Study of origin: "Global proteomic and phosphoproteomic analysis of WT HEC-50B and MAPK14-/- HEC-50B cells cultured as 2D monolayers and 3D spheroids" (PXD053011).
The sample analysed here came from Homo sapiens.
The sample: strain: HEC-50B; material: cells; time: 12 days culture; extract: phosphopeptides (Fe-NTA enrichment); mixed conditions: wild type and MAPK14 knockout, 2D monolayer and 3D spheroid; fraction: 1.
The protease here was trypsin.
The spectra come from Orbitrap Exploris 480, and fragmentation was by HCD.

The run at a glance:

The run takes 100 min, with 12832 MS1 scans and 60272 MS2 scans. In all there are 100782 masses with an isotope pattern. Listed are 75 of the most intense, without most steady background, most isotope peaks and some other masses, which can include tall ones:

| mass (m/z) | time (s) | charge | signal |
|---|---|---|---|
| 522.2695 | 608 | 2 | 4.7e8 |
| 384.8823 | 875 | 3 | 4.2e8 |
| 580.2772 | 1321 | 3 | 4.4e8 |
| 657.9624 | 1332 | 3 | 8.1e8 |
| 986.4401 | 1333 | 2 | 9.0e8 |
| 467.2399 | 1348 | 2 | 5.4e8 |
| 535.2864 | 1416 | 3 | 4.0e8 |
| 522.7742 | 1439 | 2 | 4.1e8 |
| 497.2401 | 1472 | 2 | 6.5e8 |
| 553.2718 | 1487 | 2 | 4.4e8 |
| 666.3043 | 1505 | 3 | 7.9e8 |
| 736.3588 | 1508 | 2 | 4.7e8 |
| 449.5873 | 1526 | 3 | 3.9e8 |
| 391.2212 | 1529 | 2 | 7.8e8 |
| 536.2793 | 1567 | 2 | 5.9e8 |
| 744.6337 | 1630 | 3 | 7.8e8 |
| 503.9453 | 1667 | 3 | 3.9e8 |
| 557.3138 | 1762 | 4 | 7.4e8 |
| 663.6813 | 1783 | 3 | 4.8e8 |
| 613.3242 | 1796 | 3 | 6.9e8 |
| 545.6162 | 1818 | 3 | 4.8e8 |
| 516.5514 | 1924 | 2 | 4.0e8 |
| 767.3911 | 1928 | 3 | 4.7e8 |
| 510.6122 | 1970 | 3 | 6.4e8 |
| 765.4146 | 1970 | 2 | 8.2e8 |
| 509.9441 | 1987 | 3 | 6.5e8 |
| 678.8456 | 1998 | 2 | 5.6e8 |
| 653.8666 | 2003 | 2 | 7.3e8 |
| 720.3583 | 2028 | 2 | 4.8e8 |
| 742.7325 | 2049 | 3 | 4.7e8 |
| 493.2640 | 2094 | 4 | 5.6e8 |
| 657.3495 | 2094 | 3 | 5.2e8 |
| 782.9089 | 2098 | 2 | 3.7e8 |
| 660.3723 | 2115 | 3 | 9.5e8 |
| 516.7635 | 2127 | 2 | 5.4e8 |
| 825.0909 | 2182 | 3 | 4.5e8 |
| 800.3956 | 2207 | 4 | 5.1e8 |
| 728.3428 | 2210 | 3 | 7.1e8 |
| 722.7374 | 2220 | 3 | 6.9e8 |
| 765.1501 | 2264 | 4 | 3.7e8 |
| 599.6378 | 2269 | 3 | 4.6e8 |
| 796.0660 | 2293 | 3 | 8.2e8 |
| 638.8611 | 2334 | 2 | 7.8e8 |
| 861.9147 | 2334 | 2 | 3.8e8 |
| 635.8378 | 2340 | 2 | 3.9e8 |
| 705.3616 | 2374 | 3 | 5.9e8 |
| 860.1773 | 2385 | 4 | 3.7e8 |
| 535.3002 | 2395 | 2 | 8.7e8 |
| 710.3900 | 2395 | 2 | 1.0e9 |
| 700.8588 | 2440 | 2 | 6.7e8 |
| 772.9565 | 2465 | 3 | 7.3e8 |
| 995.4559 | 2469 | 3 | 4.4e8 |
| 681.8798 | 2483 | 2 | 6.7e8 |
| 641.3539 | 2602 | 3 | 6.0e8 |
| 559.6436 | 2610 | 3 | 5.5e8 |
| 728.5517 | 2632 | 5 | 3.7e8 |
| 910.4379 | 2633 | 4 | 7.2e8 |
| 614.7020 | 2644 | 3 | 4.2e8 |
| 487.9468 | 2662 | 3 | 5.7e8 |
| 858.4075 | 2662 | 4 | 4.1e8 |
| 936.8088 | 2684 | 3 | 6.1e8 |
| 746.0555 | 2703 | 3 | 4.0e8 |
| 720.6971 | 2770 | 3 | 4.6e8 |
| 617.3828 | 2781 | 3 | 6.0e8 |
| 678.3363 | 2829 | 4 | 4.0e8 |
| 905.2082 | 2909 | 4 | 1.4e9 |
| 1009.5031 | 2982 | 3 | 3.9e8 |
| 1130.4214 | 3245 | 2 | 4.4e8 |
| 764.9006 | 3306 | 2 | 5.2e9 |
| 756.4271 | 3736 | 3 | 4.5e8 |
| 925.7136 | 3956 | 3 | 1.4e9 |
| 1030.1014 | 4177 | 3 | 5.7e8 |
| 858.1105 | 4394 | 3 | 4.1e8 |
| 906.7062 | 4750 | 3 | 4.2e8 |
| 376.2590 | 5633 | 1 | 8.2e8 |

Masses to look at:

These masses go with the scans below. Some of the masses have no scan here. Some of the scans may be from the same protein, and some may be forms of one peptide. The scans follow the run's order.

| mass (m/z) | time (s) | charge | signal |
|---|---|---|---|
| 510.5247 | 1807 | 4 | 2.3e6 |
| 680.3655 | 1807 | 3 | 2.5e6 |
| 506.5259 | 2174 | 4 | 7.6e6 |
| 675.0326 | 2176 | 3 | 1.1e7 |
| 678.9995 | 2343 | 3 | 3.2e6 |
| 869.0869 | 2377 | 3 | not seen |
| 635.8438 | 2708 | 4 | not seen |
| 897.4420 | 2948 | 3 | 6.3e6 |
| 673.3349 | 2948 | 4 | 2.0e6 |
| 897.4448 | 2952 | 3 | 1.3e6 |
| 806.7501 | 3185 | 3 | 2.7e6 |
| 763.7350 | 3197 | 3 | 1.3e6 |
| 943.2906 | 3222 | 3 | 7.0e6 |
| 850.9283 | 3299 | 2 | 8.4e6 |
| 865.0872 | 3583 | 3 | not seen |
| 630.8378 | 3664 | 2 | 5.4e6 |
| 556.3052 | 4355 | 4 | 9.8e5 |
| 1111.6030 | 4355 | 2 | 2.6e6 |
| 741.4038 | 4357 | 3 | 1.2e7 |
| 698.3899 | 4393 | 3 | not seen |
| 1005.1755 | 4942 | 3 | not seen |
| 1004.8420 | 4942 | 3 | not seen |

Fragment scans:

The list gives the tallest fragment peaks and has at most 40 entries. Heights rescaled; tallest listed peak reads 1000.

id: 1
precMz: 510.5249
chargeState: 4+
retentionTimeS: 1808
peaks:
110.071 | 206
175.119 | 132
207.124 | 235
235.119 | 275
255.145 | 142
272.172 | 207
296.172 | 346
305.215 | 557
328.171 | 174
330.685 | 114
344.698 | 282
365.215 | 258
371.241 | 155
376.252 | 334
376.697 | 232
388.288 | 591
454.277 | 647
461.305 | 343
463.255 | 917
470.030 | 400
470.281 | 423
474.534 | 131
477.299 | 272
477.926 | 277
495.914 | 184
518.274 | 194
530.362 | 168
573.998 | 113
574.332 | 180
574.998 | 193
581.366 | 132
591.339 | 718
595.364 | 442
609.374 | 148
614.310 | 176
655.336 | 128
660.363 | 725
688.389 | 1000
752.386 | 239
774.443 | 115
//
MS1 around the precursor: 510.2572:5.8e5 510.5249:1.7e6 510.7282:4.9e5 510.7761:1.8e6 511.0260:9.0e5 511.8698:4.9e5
Likeliest peptide: [TMTpro]-ATNS[Phospho]PK[TMTpro]PHM[Oxidation]VPR
Probability: 99%
From: Ankyrin repeat domain-containing protein 17 (ANKRD17, O75179)
What each peak is:
- 175.119: y1+
- 272.172: y2+
- 371.241: y3+
- 518.274: y4+
- 655.336: y5+
- 328.171: y5++
- 752.386: y6+
- 376.697: y6++
- 376.252: b1+
- 477.299: b2+
- 591.339: b3+
- 255.145: y2-NH3+
- 454.277: y4-CH4SO+
- 296.172: y5-CH4SO++
- 688.389: y6-CH4SO+
- 344.698: y6-CH4SO++
- 660.363: b4-H3PO4+
- 595.364: b6-H3PO4++
- 110.071: Imm-H
- 305.215: tag ion

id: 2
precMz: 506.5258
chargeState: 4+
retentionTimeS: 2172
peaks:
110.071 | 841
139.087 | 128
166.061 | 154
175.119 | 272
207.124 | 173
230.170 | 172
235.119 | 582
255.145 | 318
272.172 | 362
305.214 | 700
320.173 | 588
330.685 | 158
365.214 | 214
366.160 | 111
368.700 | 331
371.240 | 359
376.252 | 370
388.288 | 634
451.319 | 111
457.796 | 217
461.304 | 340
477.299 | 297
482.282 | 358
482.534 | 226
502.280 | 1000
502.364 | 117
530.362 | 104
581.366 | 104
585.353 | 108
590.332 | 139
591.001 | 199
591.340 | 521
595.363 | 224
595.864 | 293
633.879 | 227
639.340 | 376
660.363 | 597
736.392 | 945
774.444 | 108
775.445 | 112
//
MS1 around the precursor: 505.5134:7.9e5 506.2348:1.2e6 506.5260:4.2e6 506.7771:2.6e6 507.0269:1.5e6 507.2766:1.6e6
Compared with scan 1, this peptide measures about 16.00 Da lighter. Recurring here: that scan's b1+, b2+, b3+, y1+, y2+ and y3+. Moved by the same mass, divided by the ion's charge: that scan's y4+ to 502.280, y5+ to 639.340, y5++ to 320.173, y6+ to 736.392, y6++ to 368.700.
Likeliest peptide: [TMTpro]-ATNS[Phospho]PK[TMTpro]PHMVPR
Probability: 99%
From: Ankyrin repeat domain-containing protein 17 (ANKRD17, O75179)
What each peak is:
- 175.119: y1+
- 272.172: y2+
- 371.240: y3+
- 502.280: y4+
- 639.340: y5+
- 320.173: y5++
- 736.392: y6+
- 368.700: y6++
- 376.252: b1+
- 477.299: b2+
- 591.340: b3+
- 255.145: y2-NH3+
- 660.363: b4-H3PO4+
- 595.363: b6-H3PO4++
- 207.124: PH-CO internal
- 235.119: PH internal
- 366.160: PHM internal
- 502.364: PK[TMTpro]-CO internal
- 530.362: PK[TMTpro] internal
- 110.071: Imm-H
- 305.214: tag ion
- 595.864: b6-H3PO4++ isotope

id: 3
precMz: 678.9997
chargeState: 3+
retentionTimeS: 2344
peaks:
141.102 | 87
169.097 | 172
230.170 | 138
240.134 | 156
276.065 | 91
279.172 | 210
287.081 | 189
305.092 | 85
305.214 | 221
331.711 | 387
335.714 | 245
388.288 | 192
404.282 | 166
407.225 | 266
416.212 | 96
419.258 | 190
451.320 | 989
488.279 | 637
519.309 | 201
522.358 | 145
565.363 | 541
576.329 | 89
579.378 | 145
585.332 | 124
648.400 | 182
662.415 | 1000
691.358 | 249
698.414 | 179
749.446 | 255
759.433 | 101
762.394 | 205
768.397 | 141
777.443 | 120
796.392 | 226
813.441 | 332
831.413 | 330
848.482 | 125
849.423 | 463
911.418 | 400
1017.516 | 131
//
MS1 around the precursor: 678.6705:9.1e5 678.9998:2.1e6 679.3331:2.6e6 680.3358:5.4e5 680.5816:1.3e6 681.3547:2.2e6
Likeliest peptide: [TMTpro]-NS[Phospho]PLDC[Carbamidomethyl]GSASPNK[TMTpro]
Probability: 99%
From: Ankyrin repeat domain-containing protein 17 (ANKRD17, O75179)
What each peak is:
- 451.320: y1+
- 565.363: y2+
- 662.415: y3+
- 331.711: y3++
- 749.446: y4+
- 419.258: b1+
- 796.392: b4+
- 911.418: b5+
- 488.279: b2-H3PO4+
- 585.332: b3-H3PO4+
- 698.414: b4-H3PO4+
- 813.441: b5-H3PO4+
- 768.397: a4+
- 276.065: DC[Carbamidomethyl] internal
- 287.081: C[Carbamidomethyl]GS-H2O internal
- 305.092: C[Carbamidomethyl]GS internal
- 305.214: tag ion

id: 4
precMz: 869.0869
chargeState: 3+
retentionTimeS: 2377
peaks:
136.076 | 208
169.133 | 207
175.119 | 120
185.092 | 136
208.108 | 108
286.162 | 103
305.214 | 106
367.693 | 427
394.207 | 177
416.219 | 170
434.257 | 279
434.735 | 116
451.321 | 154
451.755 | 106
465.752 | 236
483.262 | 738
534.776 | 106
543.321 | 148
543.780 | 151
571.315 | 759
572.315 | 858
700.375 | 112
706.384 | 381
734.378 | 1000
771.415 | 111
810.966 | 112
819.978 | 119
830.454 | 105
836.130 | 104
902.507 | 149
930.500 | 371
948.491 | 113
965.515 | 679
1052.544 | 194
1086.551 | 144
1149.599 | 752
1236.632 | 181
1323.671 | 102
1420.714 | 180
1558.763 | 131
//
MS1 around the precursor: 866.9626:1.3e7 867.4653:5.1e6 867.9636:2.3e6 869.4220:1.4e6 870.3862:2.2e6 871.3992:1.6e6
Likeliest peptide: [TMTpro]-EHYPVSS[Phospho]PSSPSPPAQPGGVSR picked at isotope +1
Probability: 85%
Could also be: [TMTpro]-EHYPVS[Phospho]SPSSPSPPAQPGGVSR picked at isotope +1 - 10%
From: Ankyrin repeat domain-containing protein 17 (ANKRD17, O75179)
What each peak is for the leading candidate:
- 175.119: y1+
- 572.315: y6+
- 700.375: y7+
- 771.415: y8+
- 434.735: y9++
- 965.515: y10+
- 483.262: y10++
- 1052.544: y11+
- 1149.599: y12+
- 1236.632: y13+
- 1323.671: y14+
- 1420.714: y15+
- 434.257: b1+
- 571.315: b2+
- 286.162: b2++
- 734.378: b3+
- 367.693: b3++
- 416.219: b4++
- 930.500: b5+
- 465.752: b5++
- 948.491: y10-NH3+
- 1086.551: b7-H3PO4+
- 543.780: b7-H3PO4++
- 543.321: a2+
- 706.384: a3+
- 902.507: a5+
- 185.092: PS internal
- 394.207: PPAQ internal
- 136.076: Imm-Y
- 305.214: tag ion

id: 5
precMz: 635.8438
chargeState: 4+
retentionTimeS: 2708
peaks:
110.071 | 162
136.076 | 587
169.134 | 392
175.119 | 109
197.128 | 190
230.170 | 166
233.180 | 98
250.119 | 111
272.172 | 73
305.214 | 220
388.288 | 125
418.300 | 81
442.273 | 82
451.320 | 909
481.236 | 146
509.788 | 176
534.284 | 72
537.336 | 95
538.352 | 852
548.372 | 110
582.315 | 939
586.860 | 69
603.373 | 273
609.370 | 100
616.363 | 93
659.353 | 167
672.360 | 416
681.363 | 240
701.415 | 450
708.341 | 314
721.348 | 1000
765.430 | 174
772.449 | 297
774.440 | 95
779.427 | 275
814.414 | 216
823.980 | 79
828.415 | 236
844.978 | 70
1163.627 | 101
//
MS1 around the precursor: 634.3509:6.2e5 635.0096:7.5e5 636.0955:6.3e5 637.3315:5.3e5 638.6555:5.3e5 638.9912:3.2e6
Likeliest peptide: [TMTpro]-HAAERPGGT[Phospho]PTPVIAYSK[TMTpro]
Probability: 85%
Could also be: other - 15%
From: Zinc finger and BTB domain-containing protein 4 (ZBTB4, Q9P1Z0)
What each peak is:
- 451.320: y1+
- 538.352: y2+
- 701.415: y3+
- 772.449: y4+
- 442.273: b1+
- 828.415: b13++
- 1163.627: b9-H3PO4+
- 582.315: b9-H3PO4++
- 681.363: b11-H3PO4++
- 721.348: b11-H2O++
- 779.427: b13-H3PO4++
- 169.134: PV-CO internal
- 197.128: PV internal
- 110.071: Imm-H
- 136.076: Imm-Y
- 305.214: tag ion

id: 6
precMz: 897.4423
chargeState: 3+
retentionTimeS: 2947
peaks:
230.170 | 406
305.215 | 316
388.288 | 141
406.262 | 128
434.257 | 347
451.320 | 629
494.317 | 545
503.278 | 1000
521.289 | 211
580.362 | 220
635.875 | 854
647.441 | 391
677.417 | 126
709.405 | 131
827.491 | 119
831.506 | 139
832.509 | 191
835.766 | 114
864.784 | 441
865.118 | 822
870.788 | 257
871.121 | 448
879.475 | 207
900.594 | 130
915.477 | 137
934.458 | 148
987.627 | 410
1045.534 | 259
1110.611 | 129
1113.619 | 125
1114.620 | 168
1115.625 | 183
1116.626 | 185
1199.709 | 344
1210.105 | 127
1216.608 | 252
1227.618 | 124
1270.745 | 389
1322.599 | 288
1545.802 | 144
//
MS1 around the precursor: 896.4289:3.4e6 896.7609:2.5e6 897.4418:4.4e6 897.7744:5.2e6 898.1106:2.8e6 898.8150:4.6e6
Likeliest peptide: [TMTpro]-ES[Phospho]PYGNLC[Carbamidomethyl]DAPDSPRPVK[TMTpro]
Probability: 99%
From: A-kinase anchor protein 11 (AKAP11, Q9UKA4)
What each peak is:
- 451.320: y1+
- 647.441: y3+
- 900.594: y5+
- 987.627: y6+
- 494.317: y6++
- 1199.709: y8+
- 1270.745: y9+
- 635.875: y9++
- 1545.802: y11+
- 915.477: y14++
- 1045.534: y16++
- 434.257: b1+
- 503.278: b2-H3PO4+
- 934.458: b6-H3PO4+
- 1322.599: b9-H3PO4+
- 406.262: a1+
- 864.784: parent-H3PO4+++
- 305.215: tag ion
- 865.118: parent-H3PO4+++ isotope

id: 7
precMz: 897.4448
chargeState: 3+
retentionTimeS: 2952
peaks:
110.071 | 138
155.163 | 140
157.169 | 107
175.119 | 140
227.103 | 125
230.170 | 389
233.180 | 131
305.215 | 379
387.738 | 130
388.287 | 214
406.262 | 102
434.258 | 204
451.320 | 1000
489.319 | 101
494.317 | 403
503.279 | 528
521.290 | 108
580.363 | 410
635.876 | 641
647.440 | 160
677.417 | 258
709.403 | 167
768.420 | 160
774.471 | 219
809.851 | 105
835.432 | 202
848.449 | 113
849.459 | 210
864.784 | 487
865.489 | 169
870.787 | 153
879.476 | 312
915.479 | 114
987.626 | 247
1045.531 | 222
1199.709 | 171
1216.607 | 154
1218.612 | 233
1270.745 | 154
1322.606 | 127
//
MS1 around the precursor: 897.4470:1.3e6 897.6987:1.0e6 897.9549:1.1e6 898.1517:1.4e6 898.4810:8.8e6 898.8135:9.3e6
Same precursor as scan 6 and at about the same time. The peaks in common include scan 6's y3+, y6+, y6++, y8+, y9+, y9++, y14++ and y16++.
Likeliest peptide: [TMTpro]-ES[Phospho]PYGNLC[Carbamidomethyl]DAPDSPRPVK[TMTpro]
Probability: 85%
Could also be: other - 15%
From: A-kinase anchor protein 11 (AKAP11, Q9UKA4)
What each peak is:
- 451.320: y1+
- 647.440: y3+
- 987.626: y6+
- 494.317: y6++
- 1199.709: y8+
- 1270.745: y9+
- 635.876: y9++
- 915.479: y14++
- 1045.531: y16++
- 434.258: b1+
- 503.279: b2-H3PO4+
- 1322.606: b9-H3PO4+
- 406.262: a1+
- 864.784: parent-H3PO4+++
- 305.215: tag ion

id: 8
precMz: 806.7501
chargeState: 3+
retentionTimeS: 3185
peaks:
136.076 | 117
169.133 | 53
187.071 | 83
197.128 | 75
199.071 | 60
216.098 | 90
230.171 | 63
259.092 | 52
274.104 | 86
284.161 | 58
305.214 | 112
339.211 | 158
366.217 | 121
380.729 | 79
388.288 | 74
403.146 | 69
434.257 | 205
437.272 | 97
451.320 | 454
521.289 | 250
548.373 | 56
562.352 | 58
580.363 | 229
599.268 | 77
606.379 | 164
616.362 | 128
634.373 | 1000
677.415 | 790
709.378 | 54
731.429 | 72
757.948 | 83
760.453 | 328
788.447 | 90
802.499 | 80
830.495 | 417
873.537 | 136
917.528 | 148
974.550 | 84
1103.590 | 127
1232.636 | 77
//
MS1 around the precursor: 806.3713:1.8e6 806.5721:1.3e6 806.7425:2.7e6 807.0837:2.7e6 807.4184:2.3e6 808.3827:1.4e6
Likeliest peptide: [TMTpro]-ESLPVSGEESQLT[Phospho]PEK[TMTpro]
Probability: 99%
From: A-kinase anchor protein 11 (AKAP11, Q9UKA4)
What each peak is:
- 451.320: y1+
- 580.363: y2+
- 677.415: y3+
- 339.211: y3++
- 434.257: b1+
- 521.289: b2+
- 634.373: b3+
- 731.429: b4+
- 830.495: b5+
- 917.528: b6+
- 974.550: b7+
- 1103.590: b8+
- 1232.636: b9+
- 562.352: y2-H2O+
- 760.453: y4-H3PO4+
- 380.729: y4-H3PO4++
- 873.537: y5-H3PO4+
- 437.272: y5-H3PO4++
- 616.362: b3-H2O+
- 606.379: a3+
- 802.499: a5+
- 169.133: PV-CO internal
- 187.071: GE internal
- 197.128: PV internal
- 216.098: SQ internal
- 259.092: EE internal
- 274.104: SGE internal
- 284.161: PVS internal
- 403.146: SGEE internal
- 599.268: PVSGEE internal
- 305.214: tag ion

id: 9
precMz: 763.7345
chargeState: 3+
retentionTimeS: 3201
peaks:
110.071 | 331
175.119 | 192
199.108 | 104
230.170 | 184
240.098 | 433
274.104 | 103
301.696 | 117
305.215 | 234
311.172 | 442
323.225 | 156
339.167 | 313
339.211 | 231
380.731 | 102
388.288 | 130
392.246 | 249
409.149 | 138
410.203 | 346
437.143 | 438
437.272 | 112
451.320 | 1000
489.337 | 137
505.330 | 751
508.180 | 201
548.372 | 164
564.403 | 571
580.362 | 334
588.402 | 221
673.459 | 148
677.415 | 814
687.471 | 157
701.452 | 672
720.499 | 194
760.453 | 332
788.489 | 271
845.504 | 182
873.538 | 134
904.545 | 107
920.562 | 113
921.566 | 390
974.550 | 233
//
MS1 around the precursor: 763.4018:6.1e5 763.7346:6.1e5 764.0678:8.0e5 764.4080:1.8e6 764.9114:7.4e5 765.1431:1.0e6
Against scan 8, the neutral mass is about 129.05 Da lighter. Shared peaks include that scan's y1+, y2+, y3+ and y3++. Shifted by that mass: scan 8's b2+ to 392.246 (b1+ here), b3+ to 505.330 (b2+ here), b5+ to 701.452 (b4+ here), b6+ to 788.489 (b5+ here), b7+ to 845.504 (b6+ here).
Likeliest peptide: [TMTpro]-SLPVSGEESQLT[Phospho]PEK[TMTpro]
Probability: 99%
From: A-kinase anchor protein 11 (AKAP11, Q9UKA4)
What each peak is:
- 451.320: y1+
- 580.362: y2+
- 677.415: y3+
- 339.211: y3++
- 392.246: b1+
- 505.330: b2+
- 701.452: b4+
- 788.489: b5+
- 845.504: b6+
- 974.550: b7+
- 760.453: y4-H3PO4+
- 380.731: y4-H3PO4++
- 873.538: y5-H3PO4+
- 437.272: y5-H3PO4++
- 673.459: a4+
- 274.104: SGE internal
- 305.215: tag ion

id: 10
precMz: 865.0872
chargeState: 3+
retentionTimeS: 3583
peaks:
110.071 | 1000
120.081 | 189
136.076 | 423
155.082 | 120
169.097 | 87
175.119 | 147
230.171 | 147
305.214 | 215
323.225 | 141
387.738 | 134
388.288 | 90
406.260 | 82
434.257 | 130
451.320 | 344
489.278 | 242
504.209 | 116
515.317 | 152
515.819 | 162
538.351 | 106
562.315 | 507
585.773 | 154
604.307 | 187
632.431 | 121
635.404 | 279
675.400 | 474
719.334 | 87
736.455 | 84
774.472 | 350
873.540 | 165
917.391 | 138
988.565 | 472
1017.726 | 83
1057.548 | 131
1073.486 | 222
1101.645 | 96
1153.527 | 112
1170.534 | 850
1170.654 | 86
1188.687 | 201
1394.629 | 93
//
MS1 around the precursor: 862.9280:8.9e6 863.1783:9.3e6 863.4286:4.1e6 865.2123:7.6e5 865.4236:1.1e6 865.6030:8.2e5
Likeliest peptide: [TMTpro]-EQIVVDLSHPGVS[Phospho]EDDQVSR
Probability: 99%
From: UDP-glucose 6-dehydrogenase (UGDH, O60701)
What each peak is:
- 175.119: y1+
- 489.278: y4+
- 604.307: y5+
- 719.334: y6+
- 434.257: b1+
- 562.315: b2+
- 675.400: b3+
- 774.472: b4+
- 873.540: b5+
- 988.565: b6+
- 1101.645: b7+
- 1188.687: b8+
- 917.391: y8-H3PO4+
- 1073.486: y10-H3PO4+
- 1170.534: y11-H3PO4+
- 585.773: y11-H3PO4++
- 1394.629: y13-H3PO4+
- 406.260: a1+
- 155.082: PG internal
- 110.071: Imm-H
- 305.214: tag ion

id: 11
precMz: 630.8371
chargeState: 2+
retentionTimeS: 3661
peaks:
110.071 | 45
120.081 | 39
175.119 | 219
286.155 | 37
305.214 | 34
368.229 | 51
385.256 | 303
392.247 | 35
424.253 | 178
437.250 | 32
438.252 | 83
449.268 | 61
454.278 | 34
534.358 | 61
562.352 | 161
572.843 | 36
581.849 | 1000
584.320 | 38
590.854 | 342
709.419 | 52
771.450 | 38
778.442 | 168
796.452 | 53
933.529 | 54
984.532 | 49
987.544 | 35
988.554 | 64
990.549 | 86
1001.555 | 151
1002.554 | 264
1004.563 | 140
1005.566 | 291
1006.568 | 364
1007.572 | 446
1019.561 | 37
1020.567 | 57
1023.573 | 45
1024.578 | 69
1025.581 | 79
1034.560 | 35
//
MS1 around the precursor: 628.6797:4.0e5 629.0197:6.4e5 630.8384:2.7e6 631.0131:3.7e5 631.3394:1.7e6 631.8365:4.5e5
Likeliest peptide: [TMTpro]-SGLFS[Phospho]PIR
Probability: 99%
From: A-kinase anchor protein 11 (AKAP11, Q9UKA4)
What each peak is:
- 175.119: y1+
- 385.256: y3+
- 392.247: b1+
- 449.268: b2+
- 562.352: b3+
- 709.419: b4+
- 368.229: y3-NH3+
- 454.278: y4-H3PO4+
- 771.450: y7-H3PO4+
- 778.442: b5-H3PO4+
- 534.358: a3+
- 581.849: parent-H3PO4++
- 120.081: Imm-F
- 305.214: tag ion

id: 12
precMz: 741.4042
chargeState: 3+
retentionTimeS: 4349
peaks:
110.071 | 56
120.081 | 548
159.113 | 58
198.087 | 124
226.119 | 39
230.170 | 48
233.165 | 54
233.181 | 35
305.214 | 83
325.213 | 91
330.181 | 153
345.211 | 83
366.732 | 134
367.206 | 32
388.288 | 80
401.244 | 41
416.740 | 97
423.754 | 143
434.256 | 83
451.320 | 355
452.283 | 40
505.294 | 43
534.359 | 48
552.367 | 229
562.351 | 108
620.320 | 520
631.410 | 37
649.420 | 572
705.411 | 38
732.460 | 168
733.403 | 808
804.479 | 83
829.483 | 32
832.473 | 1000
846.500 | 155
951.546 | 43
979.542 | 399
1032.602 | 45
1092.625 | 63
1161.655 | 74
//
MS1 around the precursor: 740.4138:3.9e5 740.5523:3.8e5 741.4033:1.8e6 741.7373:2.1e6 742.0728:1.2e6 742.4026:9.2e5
Likeliest peptide: [TMTpro]-EADLVFISVNT[Phospho]PTK[TMTpro]
Probability: 99%
From: UDP-glucose 6-dehydrogenase (UGDH, O60701)
What each peak is:
- 451.320: y1+
- 552.367: y2+
- 649.420: y3+
- 325.213: y3++
- 434.256: b1+
- 505.294: b2+
- 620.320: b3+
- 733.403: b4+
- 832.473: b5+
- 979.542: b6+
- 1092.625: b7+
- 534.359: y2-H2O+
- 631.410: y3-H2O+
- 732.460: y4-H3PO4+
- 366.732: y4-H3PO4++
- 846.500: y5-H3PO4+
- 423.754: y5-H3PO4++
- 1032.602: y7-H3PO4+
- 1161.655: b8-H2O+
- 705.411: a4+
- 804.479: a5+
- 951.546: a6+
- 120.081: Imm-F
- 305.214: tag ion

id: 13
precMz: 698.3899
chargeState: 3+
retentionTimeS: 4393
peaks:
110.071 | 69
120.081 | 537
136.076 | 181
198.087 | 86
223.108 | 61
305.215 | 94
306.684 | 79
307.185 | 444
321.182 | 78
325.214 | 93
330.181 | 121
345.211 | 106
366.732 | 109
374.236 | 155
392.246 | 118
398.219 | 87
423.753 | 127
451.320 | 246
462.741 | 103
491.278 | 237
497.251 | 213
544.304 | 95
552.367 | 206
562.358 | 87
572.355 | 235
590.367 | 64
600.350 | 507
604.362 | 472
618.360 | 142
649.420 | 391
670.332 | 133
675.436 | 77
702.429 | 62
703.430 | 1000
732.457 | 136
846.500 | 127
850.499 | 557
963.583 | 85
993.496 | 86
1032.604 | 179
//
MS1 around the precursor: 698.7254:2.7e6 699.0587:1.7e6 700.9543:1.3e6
Compared with scan 12, this peptide measures about 129.04 Da lighter. Recurring here: scan 12's y1+, y2+, y3+ and y3++. Shifted by that mass: scan 12's b3+ to 491.278 (b2+ here), b4+ to 604.362 (b3+ here), b5+ to 703.430 (b4+ here), b6+ to 850.499 (b5+ here), b7+ to 963.583 (b6+ here).
Likeliest peptide: [TMTpro]-ADLVFISVNT[Phospho]PTK[TMTpro]
Probability: 99%
From: UDP-glucose 6-dehydrogenase (UGDH, O60701)
What each peak is:
- 451.320: y1+
- 552.367: y2+
- 649.420: y3+
- 325.214: y3++
- 491.278: b2+
- 604.362: b3+
- 703.430: b4+
- 850.499: b5+
- 963.583: b6+
- 732.457: y4-H3PO4+
- 366.732: y4-H3PO4++
- 846.500: y5-H3PO4+
- 423.753: y5-H3PO4++
- 1032.604: b7-H2O+
- 675.436: a4+
- 120.081: Imm-F
- 305.215: tag ion

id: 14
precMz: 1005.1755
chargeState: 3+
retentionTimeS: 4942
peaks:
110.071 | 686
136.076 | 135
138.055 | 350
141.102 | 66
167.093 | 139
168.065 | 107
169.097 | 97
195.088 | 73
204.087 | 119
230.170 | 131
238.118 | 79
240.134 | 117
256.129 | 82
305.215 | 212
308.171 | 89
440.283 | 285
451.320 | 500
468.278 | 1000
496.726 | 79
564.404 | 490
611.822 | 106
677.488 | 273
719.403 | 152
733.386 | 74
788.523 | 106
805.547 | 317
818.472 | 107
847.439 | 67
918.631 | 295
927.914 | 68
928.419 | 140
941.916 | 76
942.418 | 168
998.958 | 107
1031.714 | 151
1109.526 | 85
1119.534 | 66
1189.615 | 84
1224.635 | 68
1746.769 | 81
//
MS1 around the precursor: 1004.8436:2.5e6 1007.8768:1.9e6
Likeliest peptide: [TMTpro]-YPSC[Carbamidomethyl]ES[Phospho]VTDEYAGHLIQILK[TMTpro] picked at isotope +2
Probability: 45%
Could also be: [TMTpro]-YPS[Phospho]C[Carbamidomethyl]ESVTDEYAGHLIQILK[TMTpro] picked at isotope +2 - 40%; other - 15%
From: A-kinase anchor protein 11 (AKAP11, Q9UKA4)
What each peak is for the leading candidate:
- 451.320: y1+
- 564.404: y2+
- 677.488: y3+
- 805.547: y4+
- 918.631: y5+
- 1031.714: y6+
- 468.278: b1+
- 788.523: y4-NH3+
- 1109.526: b7-H3PO4+
- 941.916: b14-H3PO4++
- 440.283: a1+
- 167.093: GH-CO internal
- 195.088: GH internal
- 308.171: GHL internal
- 110.071: Imm-H
- 136.076: Imm-Y
- 305.215: tag ion
- 942.418: b14-H3PO4++ isotope

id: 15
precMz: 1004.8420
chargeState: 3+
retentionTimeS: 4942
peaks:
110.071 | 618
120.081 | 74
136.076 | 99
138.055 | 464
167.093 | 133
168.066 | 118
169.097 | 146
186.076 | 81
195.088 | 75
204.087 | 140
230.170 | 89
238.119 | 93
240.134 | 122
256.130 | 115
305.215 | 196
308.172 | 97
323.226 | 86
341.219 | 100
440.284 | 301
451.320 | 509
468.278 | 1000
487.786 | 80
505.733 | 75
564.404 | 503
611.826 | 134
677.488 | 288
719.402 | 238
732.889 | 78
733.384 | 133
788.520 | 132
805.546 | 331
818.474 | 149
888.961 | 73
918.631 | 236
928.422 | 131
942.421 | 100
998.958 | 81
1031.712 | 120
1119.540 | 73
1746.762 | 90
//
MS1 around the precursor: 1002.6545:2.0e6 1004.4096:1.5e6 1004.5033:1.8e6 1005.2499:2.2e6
Likeliest peptide: [TMTpro]-YPS[Phospho]C[Carbamidomethyl]ESVTDEYAGHLIQILK[TMTpro] picked at isotope +1
Probability: 50%
Could also be: [TMTpro]-YPSC[Carbamidomethyl]ES[Phospho]VTDEYAGHLIQILK[TMTpro] picked at isotope +1 - 35%
From: A-kinase anchor protein 11 (AKAP11, Q9UKA4)
What each peak is for the leading candidate:
- 451.320: y1+
- 564.404: y2+
- 677.488: y3+
- 805.546: y4+
- 918.631: y5+
- 1031.712: y6+
- 468.278: b1+
- 788.520: y4-NH3+
- 440.284: a1+
- 167.093: GH-CO internal
- 195.088: GH internal
- 308.172: GHL internal
- 110.071: Imm-H
- 136.076: Imm-Y
- 305.215: tag ion

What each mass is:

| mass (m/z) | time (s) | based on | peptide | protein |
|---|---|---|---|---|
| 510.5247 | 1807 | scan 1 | [TMTpro]-ATNS[Phospho]PK[TMTpro]PHM[Oxidation]VPR | ANKRD17 |
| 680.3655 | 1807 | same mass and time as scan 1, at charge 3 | [TMTpro]-ATNS[Phospho]PK[TMTpro]PHM[Oxidation]VPR | ANKRD17 |
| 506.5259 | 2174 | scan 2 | [TMTpro]-ATNS[Phospho]PK[TMTpro]PHMVPR | ANKRD17 |
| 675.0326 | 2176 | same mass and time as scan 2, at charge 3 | [TMTpro]-ATNS[Phospho]PK[TMTpro]PHMVPR | ANKRD17 |
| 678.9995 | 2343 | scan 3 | [TMTpro]-NS[Phospho]PLDC[Carbamidomethyl]GSASPNK[TMTpro] | ANKRD17 |
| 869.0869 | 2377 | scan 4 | [TMTpro]-EHYPVSS[Phospho]PSSPSPPAQPGGVSR picked at isotope +1 (site uncertain) | ANKRD17 |
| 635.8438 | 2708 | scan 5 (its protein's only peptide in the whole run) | [TMTpro]-HAAERPGGT[Phospho]PTPVIAYSK[TMTpro] | ZBTB4 (rests on one peptide) |
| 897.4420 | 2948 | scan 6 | [TMTpro]-ES[Phospho]PYGNLC[Carbamidomethyl]DAPDSPRPVK[TMTpro] | AKAP11 |
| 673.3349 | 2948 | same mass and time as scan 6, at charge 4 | [TMTpro]-ES[Phospho]PYGNLC[Carbamidomethyl]DAPDSPRPVK[TMTpro] | AKAP11 |
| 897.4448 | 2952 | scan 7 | [TMTpro]-ES[Phospho]PYGNLC[Carbamidomethyl]DAPDSPRPVK[TMTpro] | AKAP11 |
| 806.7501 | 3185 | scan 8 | [TMTpro]-ESLPVSGEESQLT[Phospho]PEK[TMTpro] | AKAP11 |
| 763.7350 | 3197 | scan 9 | [TMTpro]-SLPVSGEESQLT[Phospho]PEK[TMTpro] | AKAP11 |
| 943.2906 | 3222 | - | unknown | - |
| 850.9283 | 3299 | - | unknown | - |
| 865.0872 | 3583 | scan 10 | [TMTpro]-EQIVVDLSHPGVS[Phospho]EDDQVSR | UGDH |
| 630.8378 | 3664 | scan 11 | [TMTpro]-SGLFS[Phospho]PIR | AKAP11 |
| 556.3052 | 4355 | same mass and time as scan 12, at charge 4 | [TMTpro]-EADLVFISVNT[Phospho]PTK[TMTpro] | UGDH |
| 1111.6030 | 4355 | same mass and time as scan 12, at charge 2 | [TMTpro]-EADLVFISVNT[Phospho]PTK[TMTpro] | UGDH |
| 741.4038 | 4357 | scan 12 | [TMTpro]-EADLVFISVNT[Phospho]PTK[TMTpro] | UGDH |
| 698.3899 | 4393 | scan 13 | [TMTpro]-ADLVFISVNT[Phospho]PTK[TMTpro] | UGDH |
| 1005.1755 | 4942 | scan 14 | [TMTpro]-YPSC[Carbamidomethyl]ES[Phospho]VTDEYAGHLIQILK[TMTpro] picked at isotope +2 (site uncertain) | AKAP11 |
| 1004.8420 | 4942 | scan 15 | [TMTpro]-YPS[Phospho]C[Carbamidomethyl]ESVTDEYAGHLIQILK[TMTpro] picked at isotope +1 (site uncertain) | AKAP11 |

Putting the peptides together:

- Scans 1, 2, 3 and 4: 3 peptides of Ankyrin repeat domain-containing protein 17 (ANKRD17, O75179). These scans cover residues 1937-1948 and 2036-2070 of its 2603 residues.
- Scans 6, 7, 8, 9, 11, 14 and 15: 5 peptides of A-kinase anchor protein 11 (AKAP11, Q9UKA4). These scans cover residues 421-438, 444-451, 969-984 and 1335-1354 of its 1901 residues.
- Scans 10, 12 and 13: 3 peptides of UDP-glucose 6-dehydrogenase (UGDH, O60701). These scans cover residues 81-94 and 374-393 of its 494 residues.